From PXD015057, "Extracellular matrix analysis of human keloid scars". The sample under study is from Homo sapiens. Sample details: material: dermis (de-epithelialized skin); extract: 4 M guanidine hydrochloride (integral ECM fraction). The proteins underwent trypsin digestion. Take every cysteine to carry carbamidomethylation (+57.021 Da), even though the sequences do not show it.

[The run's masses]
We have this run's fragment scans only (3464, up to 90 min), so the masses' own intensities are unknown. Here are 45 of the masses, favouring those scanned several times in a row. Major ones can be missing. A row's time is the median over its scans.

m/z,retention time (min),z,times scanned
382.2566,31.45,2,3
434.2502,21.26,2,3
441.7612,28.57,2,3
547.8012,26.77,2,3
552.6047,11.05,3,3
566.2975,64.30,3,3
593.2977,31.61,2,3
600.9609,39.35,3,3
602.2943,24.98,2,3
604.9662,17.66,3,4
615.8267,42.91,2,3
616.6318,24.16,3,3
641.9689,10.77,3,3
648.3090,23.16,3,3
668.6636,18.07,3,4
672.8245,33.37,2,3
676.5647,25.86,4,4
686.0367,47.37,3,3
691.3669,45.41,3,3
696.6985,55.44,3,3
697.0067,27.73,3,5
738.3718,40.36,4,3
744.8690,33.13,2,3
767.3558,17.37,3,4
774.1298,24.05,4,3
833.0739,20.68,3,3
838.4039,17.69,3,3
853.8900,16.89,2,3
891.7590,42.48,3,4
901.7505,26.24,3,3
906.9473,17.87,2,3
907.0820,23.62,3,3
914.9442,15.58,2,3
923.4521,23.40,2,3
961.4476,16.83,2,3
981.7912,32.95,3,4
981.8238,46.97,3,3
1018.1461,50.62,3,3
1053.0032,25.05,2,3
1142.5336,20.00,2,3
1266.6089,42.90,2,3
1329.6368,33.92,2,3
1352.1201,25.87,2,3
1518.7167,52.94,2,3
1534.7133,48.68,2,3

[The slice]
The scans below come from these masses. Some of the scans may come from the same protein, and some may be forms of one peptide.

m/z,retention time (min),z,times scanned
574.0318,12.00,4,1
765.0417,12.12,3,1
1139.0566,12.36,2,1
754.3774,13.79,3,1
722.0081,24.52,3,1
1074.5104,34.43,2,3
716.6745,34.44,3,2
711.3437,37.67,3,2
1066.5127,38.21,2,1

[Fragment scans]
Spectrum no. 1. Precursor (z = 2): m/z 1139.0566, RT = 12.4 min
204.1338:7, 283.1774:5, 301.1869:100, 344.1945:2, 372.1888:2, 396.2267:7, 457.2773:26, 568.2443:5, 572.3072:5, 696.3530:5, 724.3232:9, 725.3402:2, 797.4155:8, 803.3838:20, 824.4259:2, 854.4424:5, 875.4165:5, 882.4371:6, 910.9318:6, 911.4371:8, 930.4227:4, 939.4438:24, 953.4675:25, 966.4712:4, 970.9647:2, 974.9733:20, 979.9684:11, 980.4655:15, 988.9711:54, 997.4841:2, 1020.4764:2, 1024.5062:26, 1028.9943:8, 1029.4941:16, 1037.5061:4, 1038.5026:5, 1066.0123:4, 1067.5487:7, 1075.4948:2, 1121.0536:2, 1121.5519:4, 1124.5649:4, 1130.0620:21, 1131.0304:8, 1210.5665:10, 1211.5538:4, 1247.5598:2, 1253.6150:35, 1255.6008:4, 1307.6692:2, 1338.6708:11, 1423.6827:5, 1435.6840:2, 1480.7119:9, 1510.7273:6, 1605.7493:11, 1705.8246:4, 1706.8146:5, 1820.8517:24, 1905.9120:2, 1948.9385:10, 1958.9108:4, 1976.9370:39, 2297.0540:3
Assignments:
mz,ion
204.1338,y2 +GK
301.1869,y3 +P
457.2773,y5 +GV
572.3072,y6 +D
797.4155,y9 +PGA
854.4424,y10 +G
1024.5062,y12 +P[Oxidation]G
1210.5665,y14 +GE
1338.6708,y15 +K
1510.7273,y17 +GD
1905.9120,y21
953.4675,y21^2
372.1888,b5
824.4259,b10
939.4438,b11 +D
1067.5487,b12 +K
1124.5649,b13 +G
1253.6150,b14 +E
1423.6827,b16 +P[Oxidation]G
1480.7119,b17 +G
1705.8246,b20 +PGA
1820.8517,b21 +D
910.9318,b21^2
1976.9370,b23 +GV
988.9711,b23^2
1037.5061,b24^2 +P
1066.0123,b25^2 +G
283.1774,y3-H2O
1435.6840,y16-H2O
930.4227,b22-H2O^2
1958.9108,b23-H2O
979.9684,b23-H2O^2
980.4655,b23-NH3^2
1028.9943,b24-NH3^2
344.1945,a5
1948.9385,a23
1130.0620,precursor-H2O^2
396.2267,int(P[Oxidation]GPK)
911.4371,b21^2 M+1
1029.4941,b24-NH3^2 M+1
1706.8146,b20 M+1
ID: GGLGSP[Oxidation]GPKGDKGEP[Oxidation]GGPGADGVPGK
How sure: 70%
Source protein: Collagen alpha-1(III) chain (COL3A1, P02461), if the peptide is right

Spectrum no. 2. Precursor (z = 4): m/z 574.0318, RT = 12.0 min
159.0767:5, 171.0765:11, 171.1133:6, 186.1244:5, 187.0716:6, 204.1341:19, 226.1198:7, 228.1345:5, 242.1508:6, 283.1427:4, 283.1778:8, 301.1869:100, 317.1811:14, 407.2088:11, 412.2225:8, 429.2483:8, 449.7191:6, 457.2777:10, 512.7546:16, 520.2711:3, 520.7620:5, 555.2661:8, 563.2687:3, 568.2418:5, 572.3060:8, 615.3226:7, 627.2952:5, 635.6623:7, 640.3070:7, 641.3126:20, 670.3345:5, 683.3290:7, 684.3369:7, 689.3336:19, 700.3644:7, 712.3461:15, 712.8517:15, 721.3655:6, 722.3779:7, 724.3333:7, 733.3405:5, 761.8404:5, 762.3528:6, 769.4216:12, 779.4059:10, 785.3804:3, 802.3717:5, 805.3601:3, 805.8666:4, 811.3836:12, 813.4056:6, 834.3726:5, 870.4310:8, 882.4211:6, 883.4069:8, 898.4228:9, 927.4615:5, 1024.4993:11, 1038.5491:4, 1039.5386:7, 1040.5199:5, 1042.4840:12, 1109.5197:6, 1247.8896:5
Assignments:
mz,ion
204.1341,y2 +GK
301.1869,y3 +P
457.2777,y5 +GV
572.3060,y6 +D
700.3644,y8 +GA
813.4056,y9 +P[Oxidation]
407.2088,y9^2
870.4310,y10 +G
927.4615,y11 +G
1040.5199,y12 +P[Oxidation]
520.7620,y12^2
641.3126,y21^3
670.3345,y22^3 +S
689.3336,y23^3 +G
228.1345,b3 +GGL
712.3461,b16^2
186.1244,y2-H2O
283.1778,y3-H2O
683.3290,y8-NH3
1024.4993,y23-H2O^2
159.0767,int(GE-CO)
171.0765,int(P[Oxidation]G)
171.1133,int(GL)
187.0716,int(GE)
429.2483,int(KGDK)
712.8517,b16^2 M+1
ID: GGLGSP[Oxidation]GPKGDKGEP[Oxidation]GGP[Oxidation]GADGVPGK
How sure: 25%
Next best: GGLGSP[Oxidation]GP[Oxidation]KGDKGEPGGP[Oxidation]GADGVPGK, probability 15%
The fragments leave the site open.
Source protein: Collagen alpha-1(III) chain (COL3A1, P02461), if the peptide is right

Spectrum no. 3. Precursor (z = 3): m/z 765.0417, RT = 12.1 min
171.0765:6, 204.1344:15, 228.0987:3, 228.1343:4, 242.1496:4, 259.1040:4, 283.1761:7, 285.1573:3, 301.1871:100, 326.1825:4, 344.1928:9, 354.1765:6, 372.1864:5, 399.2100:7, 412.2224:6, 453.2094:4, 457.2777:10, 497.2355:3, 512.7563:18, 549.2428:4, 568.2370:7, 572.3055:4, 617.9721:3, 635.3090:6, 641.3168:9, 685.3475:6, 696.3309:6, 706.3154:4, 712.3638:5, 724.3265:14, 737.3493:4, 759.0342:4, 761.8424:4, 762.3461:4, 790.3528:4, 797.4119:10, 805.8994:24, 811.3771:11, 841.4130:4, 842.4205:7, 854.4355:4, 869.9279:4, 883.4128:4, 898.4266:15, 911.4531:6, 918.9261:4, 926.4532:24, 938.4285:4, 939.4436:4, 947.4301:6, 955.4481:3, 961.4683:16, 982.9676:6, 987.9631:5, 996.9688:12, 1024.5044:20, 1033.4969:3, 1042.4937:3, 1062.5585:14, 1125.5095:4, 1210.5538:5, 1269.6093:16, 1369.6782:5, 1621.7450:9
Assignments:
mz,ion
204.1344,y2 +GK
301.1871,y3 +P
457.2777,y5 +GV
572.3055,y6 +D
797.4119,y9 +PGA
399.2100,y9^2
854.4355,y10 +G
911.4531,y11 +G
1024.5044,y12 +P[Oxidation]
512.7563,y12^2
1210.5538,y14 +GE
961.4683,y21^2
1033.4969,y23^2 +GS
228.1343,b3 +GGL
285.1573,b4 +G
372.1864,b5 +S
955.4481,b11
1269.6093,b14 +KGE
635.3090,b14^2
918.9261,b21^2
947.4301,b22^2 +G
996.9688,b23^2 +V
283.1761,y3-H2O
354.1765,b5-H2O
938.4285,b11-NH3
987.9631,b23-H2O^2
344.1928,a5
759.0342,precursor-H2O^3
171.0765,int(P[Oxidation]G)
228.0987,int(P[Oxidation]GG)
242.1496,int(P[Oxidation]K)
412.2224,int(P[Oxidation]GP[Oxidation]K)
453.2094,int(P[Oxidation]GGPGA)
497.2355,int(PGADGV)
ID: GGLGSP[Oxidation]GP[Oxidation]KGDKGEP[Oxidation]GGPGADGVPGK
How sure: 70%
Source protein: Collagen alpha-1(III) chain (COL3A1, P02461), if the peptide is right

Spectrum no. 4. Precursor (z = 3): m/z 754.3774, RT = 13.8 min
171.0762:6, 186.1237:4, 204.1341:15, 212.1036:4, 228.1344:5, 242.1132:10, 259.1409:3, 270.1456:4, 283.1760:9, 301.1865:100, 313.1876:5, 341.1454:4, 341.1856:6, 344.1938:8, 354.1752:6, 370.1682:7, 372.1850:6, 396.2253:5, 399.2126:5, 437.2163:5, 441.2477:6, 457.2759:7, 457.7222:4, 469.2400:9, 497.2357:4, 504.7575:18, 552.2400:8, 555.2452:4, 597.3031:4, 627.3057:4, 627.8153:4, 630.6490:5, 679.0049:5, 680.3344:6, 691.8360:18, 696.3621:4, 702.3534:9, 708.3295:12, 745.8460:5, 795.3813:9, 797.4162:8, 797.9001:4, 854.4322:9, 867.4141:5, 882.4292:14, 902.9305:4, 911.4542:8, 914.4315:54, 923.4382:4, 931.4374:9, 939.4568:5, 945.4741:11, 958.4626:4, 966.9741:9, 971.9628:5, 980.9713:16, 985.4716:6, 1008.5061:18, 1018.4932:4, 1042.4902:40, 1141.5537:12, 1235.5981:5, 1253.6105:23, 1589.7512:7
Assignments:
mz,ion
204.1341,y2 +GK
301.1865,y3 +P
457.2759,y5 +GV
797.4162,y9
399.2126,y9^2
854.4322,y10 +G
911.4542,y11 +G
1008.5061,y12 +P
504.7575,y12^2
945.4741,y21^2
228.1344,b3 +GGL
372.1850,b5 +GS
939.4568,b11
1253.6105,b14 +KGE
627.3057,b14^2
902.9305,b21^2
931.4374,b22^2 +G
980.9713,b23^2 +V
186.1237,y2-H2O
283.1760,y3-H2O
354.1752,b5-H2O
1235.5981,b14-H2O
971.9628,b23-H2O^2
344.1938,a5
171.0762,int(P[Oxidation]G)
212.1036,int(PGG)
341.1454,int(GEPG)
396.2253,int(P[Oxidation]GPK)
437.2163,int(PGGPGA)
497.2357,int(PGADGV)
ID: GGLGSP[Oxidation]GPKGDKGEPGGPGADGVPGK
How sure: 30%
Next best: GGLGSPGP[Oxidation]KGDKGEPGGPGADGVPGK, probability 5%
The fragments leave the site open.
Source protein: Collagen alpha-1(III) chain (COL3A1, P02461), if the peptide is right

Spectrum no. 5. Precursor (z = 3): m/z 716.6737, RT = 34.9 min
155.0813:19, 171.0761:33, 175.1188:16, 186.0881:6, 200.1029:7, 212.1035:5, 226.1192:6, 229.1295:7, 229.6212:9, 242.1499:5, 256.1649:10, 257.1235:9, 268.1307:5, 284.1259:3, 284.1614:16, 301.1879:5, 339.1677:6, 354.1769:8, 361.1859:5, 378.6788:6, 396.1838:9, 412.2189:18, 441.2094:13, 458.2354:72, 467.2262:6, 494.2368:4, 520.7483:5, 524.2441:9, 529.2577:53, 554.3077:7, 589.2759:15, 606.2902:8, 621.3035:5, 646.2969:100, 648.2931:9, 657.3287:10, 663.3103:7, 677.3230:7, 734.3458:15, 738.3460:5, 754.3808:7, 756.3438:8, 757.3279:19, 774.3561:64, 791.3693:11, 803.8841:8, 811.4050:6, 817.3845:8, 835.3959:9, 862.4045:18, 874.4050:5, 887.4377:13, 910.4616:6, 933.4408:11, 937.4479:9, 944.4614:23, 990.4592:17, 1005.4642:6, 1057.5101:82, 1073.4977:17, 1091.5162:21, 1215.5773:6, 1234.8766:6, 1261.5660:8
Assignments:
mz,ion
175.1188,y1 +R
361.1859,y3 +GE
458.2354,y4 +P
229.6212,y4^2
589.2759,y5 +M
646.2969,y6 +G
774.3561,y7 +Q
887.4377,y8 +L
944.4614,y9 +G
1057.5101,y10 +P[Oxidation]
529.2577,y10^2
1215.5773,y12 +GT
200.1029,b3 +GAA
257.1235,b4 +G
354.1769,b5 +P
467.2262,b6 +P[Oxidation]
524.2441,b7 +G
621.3035,b8 +P
734.3458,b9 +P[Oxidation]
791.3693,b10 +G
862.4045,b11 +A
933.4408,b12 +A
990.4592,b13 +G
1091.5162,b14 +T
441.2094,y4-NH3
756.3438,y7-H2O
757.3279,y7-NH3
378.6788,y7-H2O^2
520.7483,y10-NH3^2
803.8841,y17-H2O^2
937.4479,y20-H2O^2
1073.4977,b14-H2O
229.1295,a4
155.0813,int(GP)
171.0761,int(P[Oxidation]G)
186.0881,int(QG)
226.1192,int(AGP)
242.1499,int(LQ)
268.1307,int(GPP[Oxidation])
284.1259,int(PGE)
284.1614,int(P[Oxidation]GL)
339.1677,int(AGPP[Oxidation])
412.2189,int(P[Oxidation]GLQ)
ID: GAAGPP[Oxidation]GPP[Oxidation]GAAGTP[Oxidation]GLQGMPGER
How sure: 65%
Source protein: Collagen alpha-1(III) chain (COL3A1, P02461), if the peptide is right

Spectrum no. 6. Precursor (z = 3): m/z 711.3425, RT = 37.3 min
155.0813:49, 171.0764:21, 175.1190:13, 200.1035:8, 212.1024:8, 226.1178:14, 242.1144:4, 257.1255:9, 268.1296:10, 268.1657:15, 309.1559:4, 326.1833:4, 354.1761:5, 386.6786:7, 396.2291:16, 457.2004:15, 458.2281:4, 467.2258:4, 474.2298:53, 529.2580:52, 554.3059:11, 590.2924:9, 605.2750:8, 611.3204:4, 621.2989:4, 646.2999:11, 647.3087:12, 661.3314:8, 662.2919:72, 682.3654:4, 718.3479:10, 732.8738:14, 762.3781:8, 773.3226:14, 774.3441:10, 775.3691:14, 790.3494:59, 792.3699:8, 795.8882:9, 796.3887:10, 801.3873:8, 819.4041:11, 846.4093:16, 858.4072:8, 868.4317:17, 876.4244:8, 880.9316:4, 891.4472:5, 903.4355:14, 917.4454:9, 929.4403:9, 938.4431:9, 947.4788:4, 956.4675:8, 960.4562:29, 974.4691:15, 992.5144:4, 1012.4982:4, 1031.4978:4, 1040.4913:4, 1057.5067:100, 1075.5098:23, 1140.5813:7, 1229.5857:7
Assignments:
mz,ion
175.1190,y1 +R
474.2298,y4 +P[Oxidation]GE
605.2750,y5 +M
662.2919,y6 +G
790.3494,y7 +Q
903.4355,y8 +L
960.4562,y9 +G
1057.5067,y10 +P
529.2580,y10^2
200.1035,b3 +GAA
257.1255,b4 +G
354.1761,b5 +P
467.2258,b6 +P[Oxidation]
621.2989,b8 +GP
718.3479,b9 +P
775.3691,b10 +G
846.4093,b11 +A
917.4454,b12 +A
974.4691,b13 +G
1075.5098,b14 +T
1229.5857,b16 +PG
457.2004,y4-NH3
773.3226,y7-NH3
1040.4913,y10-NH3
795.8882,y17-H2O^2
929.4403,y20-H2O^2
326.1833,a5
155.0813,int(GP)
171.0764,int(P[Oxidation]G)
226.1178,int(AGP)
268.1296,int(GPP[Oxidation])
268.1657,int(PGL)
309.1559,int(GPPG)
796.3887,y17-H2O^2 M+1
ID: GAAGPP[Oxidation]GPPGAAGTPGLQGMP[Oxidation]GER
How sure: 65%
Next best: GAAGPPGPP[Oxidation]GAAGTPGLQGMP[Oxidation]GER, probability 10%
The fragments leave the site open.
Source protein: Collagen alpha-1(III) chain (COL3A1, P02461), if the peptide is right

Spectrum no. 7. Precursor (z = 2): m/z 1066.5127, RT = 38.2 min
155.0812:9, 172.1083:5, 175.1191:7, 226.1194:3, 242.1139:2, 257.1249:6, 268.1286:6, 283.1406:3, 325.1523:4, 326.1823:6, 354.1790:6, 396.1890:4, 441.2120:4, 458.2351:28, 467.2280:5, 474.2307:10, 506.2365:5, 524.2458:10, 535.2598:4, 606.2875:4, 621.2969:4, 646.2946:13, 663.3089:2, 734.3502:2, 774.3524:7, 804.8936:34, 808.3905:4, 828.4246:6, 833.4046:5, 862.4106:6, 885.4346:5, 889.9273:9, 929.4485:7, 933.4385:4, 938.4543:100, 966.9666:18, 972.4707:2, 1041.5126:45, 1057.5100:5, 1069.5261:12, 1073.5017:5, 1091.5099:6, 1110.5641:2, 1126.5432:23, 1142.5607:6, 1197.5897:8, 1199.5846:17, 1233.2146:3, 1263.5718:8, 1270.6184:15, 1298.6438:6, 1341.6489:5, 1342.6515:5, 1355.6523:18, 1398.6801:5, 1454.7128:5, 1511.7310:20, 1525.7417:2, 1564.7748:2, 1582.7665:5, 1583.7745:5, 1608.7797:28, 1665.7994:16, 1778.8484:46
Assignments:
mz,ion
175.1191,y1 +R
458.2351,y4 +PGE
646.2946,y6 +GM
774.3524,y7 +Q
1041.5126,y10 +PGL
1142.5607,y11 +T
1199.5846,y12 +G
1270.6184,y13 +A
1341.6489,y14 +A
1398.6801,y15 +G
1511.7310,y16 +P[Oxidation]
1608.7797,y17 +P
804.8936,y17^2
1665.7994,y18 +G
833.4046,y18^2
1778.8484,y19 +P[Oxidation]
889.9273,y19^2
938.4543,y20^2 +P
966.9666,y21^2 +G
257.1249,b4
354.1790,b5 +P
467.2280,b6 +P[Oxidation]
524.2458,b7 +G
621.2969,b8 +P
734.3502,b9 +P[Oxidation]
862.4106,b11 +GA
933.4385,b12 +A
1091.5099,b14 +GT
441.2120,y4-NH3
929.4485,y20-H2O^2
506.2365,b7-H2O
1073.5017,b14-H2O
1525.7417,b19-H2O
172.1083,a3
326.1823,a5
1057.5100,precursor-H2O^2
155.0812,int(GP)
226.1194,int(AGP)
242.1139,int(P[Oxidation]GA)
268.1286,int(GPP[Oxidation])
325.1523,int(GPP[Oxidation]G)
1342.6515,y14 M+1
ID: GAAGPP[Oxidation]GPP[Oxidation]GAAGTPGLQGMPGER
How sure: 90%
Source protein: Collagen alpha-1(III) chain (COL3A1, P02461)

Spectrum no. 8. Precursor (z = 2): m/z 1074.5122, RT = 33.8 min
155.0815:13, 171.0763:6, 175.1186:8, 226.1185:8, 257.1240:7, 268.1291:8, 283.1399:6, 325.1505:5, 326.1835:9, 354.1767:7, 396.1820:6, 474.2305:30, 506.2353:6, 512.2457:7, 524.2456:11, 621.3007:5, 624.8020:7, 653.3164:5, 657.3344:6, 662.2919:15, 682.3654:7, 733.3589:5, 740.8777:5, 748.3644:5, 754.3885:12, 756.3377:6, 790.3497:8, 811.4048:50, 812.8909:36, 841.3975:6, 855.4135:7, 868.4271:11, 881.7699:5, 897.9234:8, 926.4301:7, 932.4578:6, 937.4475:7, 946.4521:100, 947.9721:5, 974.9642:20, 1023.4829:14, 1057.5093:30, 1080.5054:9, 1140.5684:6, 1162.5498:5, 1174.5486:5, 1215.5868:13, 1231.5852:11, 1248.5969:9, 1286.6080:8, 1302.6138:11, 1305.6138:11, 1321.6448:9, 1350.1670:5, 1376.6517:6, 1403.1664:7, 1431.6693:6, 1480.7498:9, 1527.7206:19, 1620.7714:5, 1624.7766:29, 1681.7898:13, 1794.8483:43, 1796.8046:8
Relative to scan 7, this peptide measures about 16.00 Da heavier. Recurring here: scan 7's b4, b5, b7, b8 and y1. Shifted by that mass: that scan's y4 to 474.2305, y6 to 662.2919, y7 to 790.3497, y10 to 1057.5093, y12 to 1215.5868.
Assignments:
mz,ion
175.1186,y1 +R
474.2305,y4 +P[Oxidation]GE
662.2919,y6 +GM
790.3497,y7 +Q
1057.5093,y10 +PGL
1215.5868,y12 +GT
1286.6080,y13 +A
1527.7206,y16 +P[Oxidation]GA
1624.7766,y17 +P
812.8909,y17^2
1681.7898,y18 +G
841.3975,y18^2
1794.8483,y19 +P[Oxidation]
897.9234,y19^2
946.4521,y20^2 +P
974.9642,y21^2 +G
257.1240,b4
354.1767,b5 +P
524.2456,b7 +P[Oxidation]G
621.3007,b8 +P
937.4475,y20-H2O^2
506.2353,b7-H2O
326.1835,a5
155.0815,int(GP)
171.0763,int(P[Oxidation]G)
226.1185,int(AGP)
268.1291,int(GPP[Oxidation])
325.1505,int(GPP[Oxidation]G)
ID: GAAGPP[Oxidation]GPP[Oxidation]GAAGTPGLQGMP[Oxidation]GER
How sure: 60%
Next best: GAAGPP[Oxidation]GPPGAAGTP[Oxidation]GLQGMP[Oxidation]GER, probability 15%
The fragments leave the site open.
Source protein: Collagen alpha-1(III) chain (COL3A1, P02461), if the peptide is right

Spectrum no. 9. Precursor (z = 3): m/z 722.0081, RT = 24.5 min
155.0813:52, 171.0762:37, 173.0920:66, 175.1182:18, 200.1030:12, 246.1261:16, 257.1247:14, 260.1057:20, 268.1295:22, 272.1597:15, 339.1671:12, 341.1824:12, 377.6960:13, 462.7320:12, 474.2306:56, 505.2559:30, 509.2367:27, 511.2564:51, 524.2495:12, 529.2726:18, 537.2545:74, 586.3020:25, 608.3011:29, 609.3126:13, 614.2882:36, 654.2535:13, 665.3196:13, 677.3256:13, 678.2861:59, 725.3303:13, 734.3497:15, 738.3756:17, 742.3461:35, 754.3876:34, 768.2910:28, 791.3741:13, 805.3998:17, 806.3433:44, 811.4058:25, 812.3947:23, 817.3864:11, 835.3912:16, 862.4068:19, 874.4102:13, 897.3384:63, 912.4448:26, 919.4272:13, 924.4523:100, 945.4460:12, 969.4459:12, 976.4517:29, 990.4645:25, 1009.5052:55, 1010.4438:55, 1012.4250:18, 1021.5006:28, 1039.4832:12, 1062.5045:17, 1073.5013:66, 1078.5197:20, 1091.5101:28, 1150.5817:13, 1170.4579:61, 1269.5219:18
Against scan 7, the neutral mass is about 31.99 Da heavier. Recurring here: that scan's b4, b7, b9, b11, b14 and y1. Moved by the same mass: that scan's y6 to 678.2861, y7 to 806.3433, y10 to 1073.5013.
Assignments:
mz,ion
175.1182,y1 +R
474.2306,y4 +P[Oxidation]GE
678.2861,y6 +GM[Oxidation]
806.3433,y7 +Q
919.4272,y8 +L
976.4517,y9 +G
1073.5013,y10 +P
537.2545,y10^2
200.1030,b3 +GAA
257.1247,b4 +G
524.2495,b7 +PP[Oxidation]G
734.3497,b9 +PP[Oxidation]
791.3741,b10 +G
862.4068,b11 +A
990.4645,b13 +AG
1091.5101,b14 +T
614.2882,y6-CH4SO
742.3461,y7-CH4SO
1009.5052,y10-CH4SO
505.2559,y10-CH4SO^2
945.4460,y20-H2O^2
268.1295,int(GPP[Oxidation])
339.1671,int(AGPP[Oxidation])
509.2367,int(P[Oxidation]GPP[Oxidation]GA)
ID: GAAGPP[Oxidation]GPP[Oxidation]GAAGTPGLQGM[Oxidation]P[Oxidation]GER
How sure: 65%
Source protein: Collagen alpha-1(III) chain (COL3A1, P02461), if the peptide is right

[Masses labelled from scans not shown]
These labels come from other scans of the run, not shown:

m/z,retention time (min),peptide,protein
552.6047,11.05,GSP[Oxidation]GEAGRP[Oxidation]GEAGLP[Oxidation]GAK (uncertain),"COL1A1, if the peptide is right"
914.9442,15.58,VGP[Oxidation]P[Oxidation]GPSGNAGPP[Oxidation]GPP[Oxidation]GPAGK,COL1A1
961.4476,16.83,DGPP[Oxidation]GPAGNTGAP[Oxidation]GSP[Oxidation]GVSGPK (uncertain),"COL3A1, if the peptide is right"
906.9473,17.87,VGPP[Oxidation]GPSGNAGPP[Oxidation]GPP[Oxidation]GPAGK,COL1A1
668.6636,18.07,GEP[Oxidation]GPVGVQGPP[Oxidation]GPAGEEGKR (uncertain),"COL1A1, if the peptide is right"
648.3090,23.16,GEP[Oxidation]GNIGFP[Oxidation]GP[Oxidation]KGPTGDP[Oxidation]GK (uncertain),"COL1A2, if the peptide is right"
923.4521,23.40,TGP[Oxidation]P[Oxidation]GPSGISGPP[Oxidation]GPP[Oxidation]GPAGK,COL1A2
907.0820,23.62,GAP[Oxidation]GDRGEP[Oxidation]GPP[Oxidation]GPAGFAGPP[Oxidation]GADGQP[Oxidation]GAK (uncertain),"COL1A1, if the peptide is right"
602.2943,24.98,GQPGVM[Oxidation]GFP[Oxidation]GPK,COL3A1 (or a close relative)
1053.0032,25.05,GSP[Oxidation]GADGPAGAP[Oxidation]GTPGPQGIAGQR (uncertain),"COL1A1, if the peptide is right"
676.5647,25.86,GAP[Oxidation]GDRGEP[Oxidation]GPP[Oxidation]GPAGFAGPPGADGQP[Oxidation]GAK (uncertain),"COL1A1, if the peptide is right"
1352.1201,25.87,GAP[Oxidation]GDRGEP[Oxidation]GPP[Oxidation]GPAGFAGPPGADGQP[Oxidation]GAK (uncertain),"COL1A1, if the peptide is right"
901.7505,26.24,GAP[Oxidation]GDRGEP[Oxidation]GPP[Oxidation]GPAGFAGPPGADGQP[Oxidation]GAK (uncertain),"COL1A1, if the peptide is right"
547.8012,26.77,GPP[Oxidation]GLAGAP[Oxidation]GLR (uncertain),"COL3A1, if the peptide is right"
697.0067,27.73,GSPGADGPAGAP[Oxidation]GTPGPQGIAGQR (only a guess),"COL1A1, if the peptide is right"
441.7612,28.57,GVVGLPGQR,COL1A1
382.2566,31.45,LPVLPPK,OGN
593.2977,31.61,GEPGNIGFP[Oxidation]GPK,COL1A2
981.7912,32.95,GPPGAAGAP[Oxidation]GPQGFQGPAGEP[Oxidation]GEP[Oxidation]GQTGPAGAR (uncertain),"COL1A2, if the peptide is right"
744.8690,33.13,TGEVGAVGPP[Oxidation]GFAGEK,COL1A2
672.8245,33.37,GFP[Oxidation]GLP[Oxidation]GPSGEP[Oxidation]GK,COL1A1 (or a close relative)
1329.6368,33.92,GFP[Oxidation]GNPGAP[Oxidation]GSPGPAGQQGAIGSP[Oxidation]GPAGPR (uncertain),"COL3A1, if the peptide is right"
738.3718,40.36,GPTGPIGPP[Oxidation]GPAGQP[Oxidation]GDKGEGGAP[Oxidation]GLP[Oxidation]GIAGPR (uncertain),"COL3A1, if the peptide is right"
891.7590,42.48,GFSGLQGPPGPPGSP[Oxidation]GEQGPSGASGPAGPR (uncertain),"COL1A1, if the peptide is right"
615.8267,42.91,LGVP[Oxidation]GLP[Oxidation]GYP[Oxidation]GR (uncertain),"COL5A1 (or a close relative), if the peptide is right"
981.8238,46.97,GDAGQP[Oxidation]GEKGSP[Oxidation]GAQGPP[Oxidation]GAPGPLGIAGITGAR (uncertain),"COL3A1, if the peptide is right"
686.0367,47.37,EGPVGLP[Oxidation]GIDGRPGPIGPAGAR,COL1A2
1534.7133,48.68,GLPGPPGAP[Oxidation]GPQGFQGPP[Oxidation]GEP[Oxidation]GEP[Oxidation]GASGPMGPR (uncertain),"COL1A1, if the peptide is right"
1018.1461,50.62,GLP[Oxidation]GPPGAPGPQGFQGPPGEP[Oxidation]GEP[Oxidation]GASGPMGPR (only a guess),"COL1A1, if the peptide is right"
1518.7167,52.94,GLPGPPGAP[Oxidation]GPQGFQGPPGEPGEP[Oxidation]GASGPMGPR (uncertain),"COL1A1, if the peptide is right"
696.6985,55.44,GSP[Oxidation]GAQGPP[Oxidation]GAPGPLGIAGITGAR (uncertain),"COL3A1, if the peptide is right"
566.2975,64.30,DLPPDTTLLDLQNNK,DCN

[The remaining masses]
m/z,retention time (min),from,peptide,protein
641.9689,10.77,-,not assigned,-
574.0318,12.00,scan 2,GGLGSP[Oxidation]GPKGDKGEP[Oxidation]GGP[Oxidation]GADGVPGK (only a guess),"COL3A1, if the peptide is right"
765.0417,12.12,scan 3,GGLGSP[Oxidation]GP[Oxidation]KGDKGEP[Oxidation]GGPGADGVPGK (uncertain),"COL3A1, if the peptide is right"
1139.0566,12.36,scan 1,GGLGSP[Oxidation]GPKGDKGEP[Oxidation]GGPGADGVPGK (uncertain),"COL3A1, if the peptide is right"
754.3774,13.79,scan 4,GGLGSP[Oxidation]GPKGDKGEPGGPGADGVPGK (only a guess),"COL3A1, if the peptide is right"
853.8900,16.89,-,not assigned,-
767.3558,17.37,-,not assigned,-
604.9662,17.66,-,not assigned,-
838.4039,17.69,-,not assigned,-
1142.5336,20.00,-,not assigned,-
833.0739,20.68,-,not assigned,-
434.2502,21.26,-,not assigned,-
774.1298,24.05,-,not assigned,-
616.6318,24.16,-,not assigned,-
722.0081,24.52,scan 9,GAAGPP[Oxidation]GPP[Oxidation]GAAGTPGLQGM[Oxidation]P[Oxidation]GER (uncertain),"COL3A1, if the peptide is right"
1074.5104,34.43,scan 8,GAAGPP[Oxidation]GPP[Oxidation]GAAGTPGLQGMP[Oxidation]GER (uncertain),"COL3A1, if the peptide is right"
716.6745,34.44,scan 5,GAAGPP[Oxidation]GPP[Oxidation]GAAGTP[Oxidation]GLQGMPGER (uncertain),"COL3A1, if the peptide is right"
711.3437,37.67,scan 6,GAAGPP[Oxidation]GPPGAAGTPGLQGMP[Oxidation]GER (uncertain),"COL3A1, if the peptide is right"
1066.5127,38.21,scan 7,GAAGPP[Oxidation]GPP[Oxidation]GAAGTPGLQGMPGER,COL3A1
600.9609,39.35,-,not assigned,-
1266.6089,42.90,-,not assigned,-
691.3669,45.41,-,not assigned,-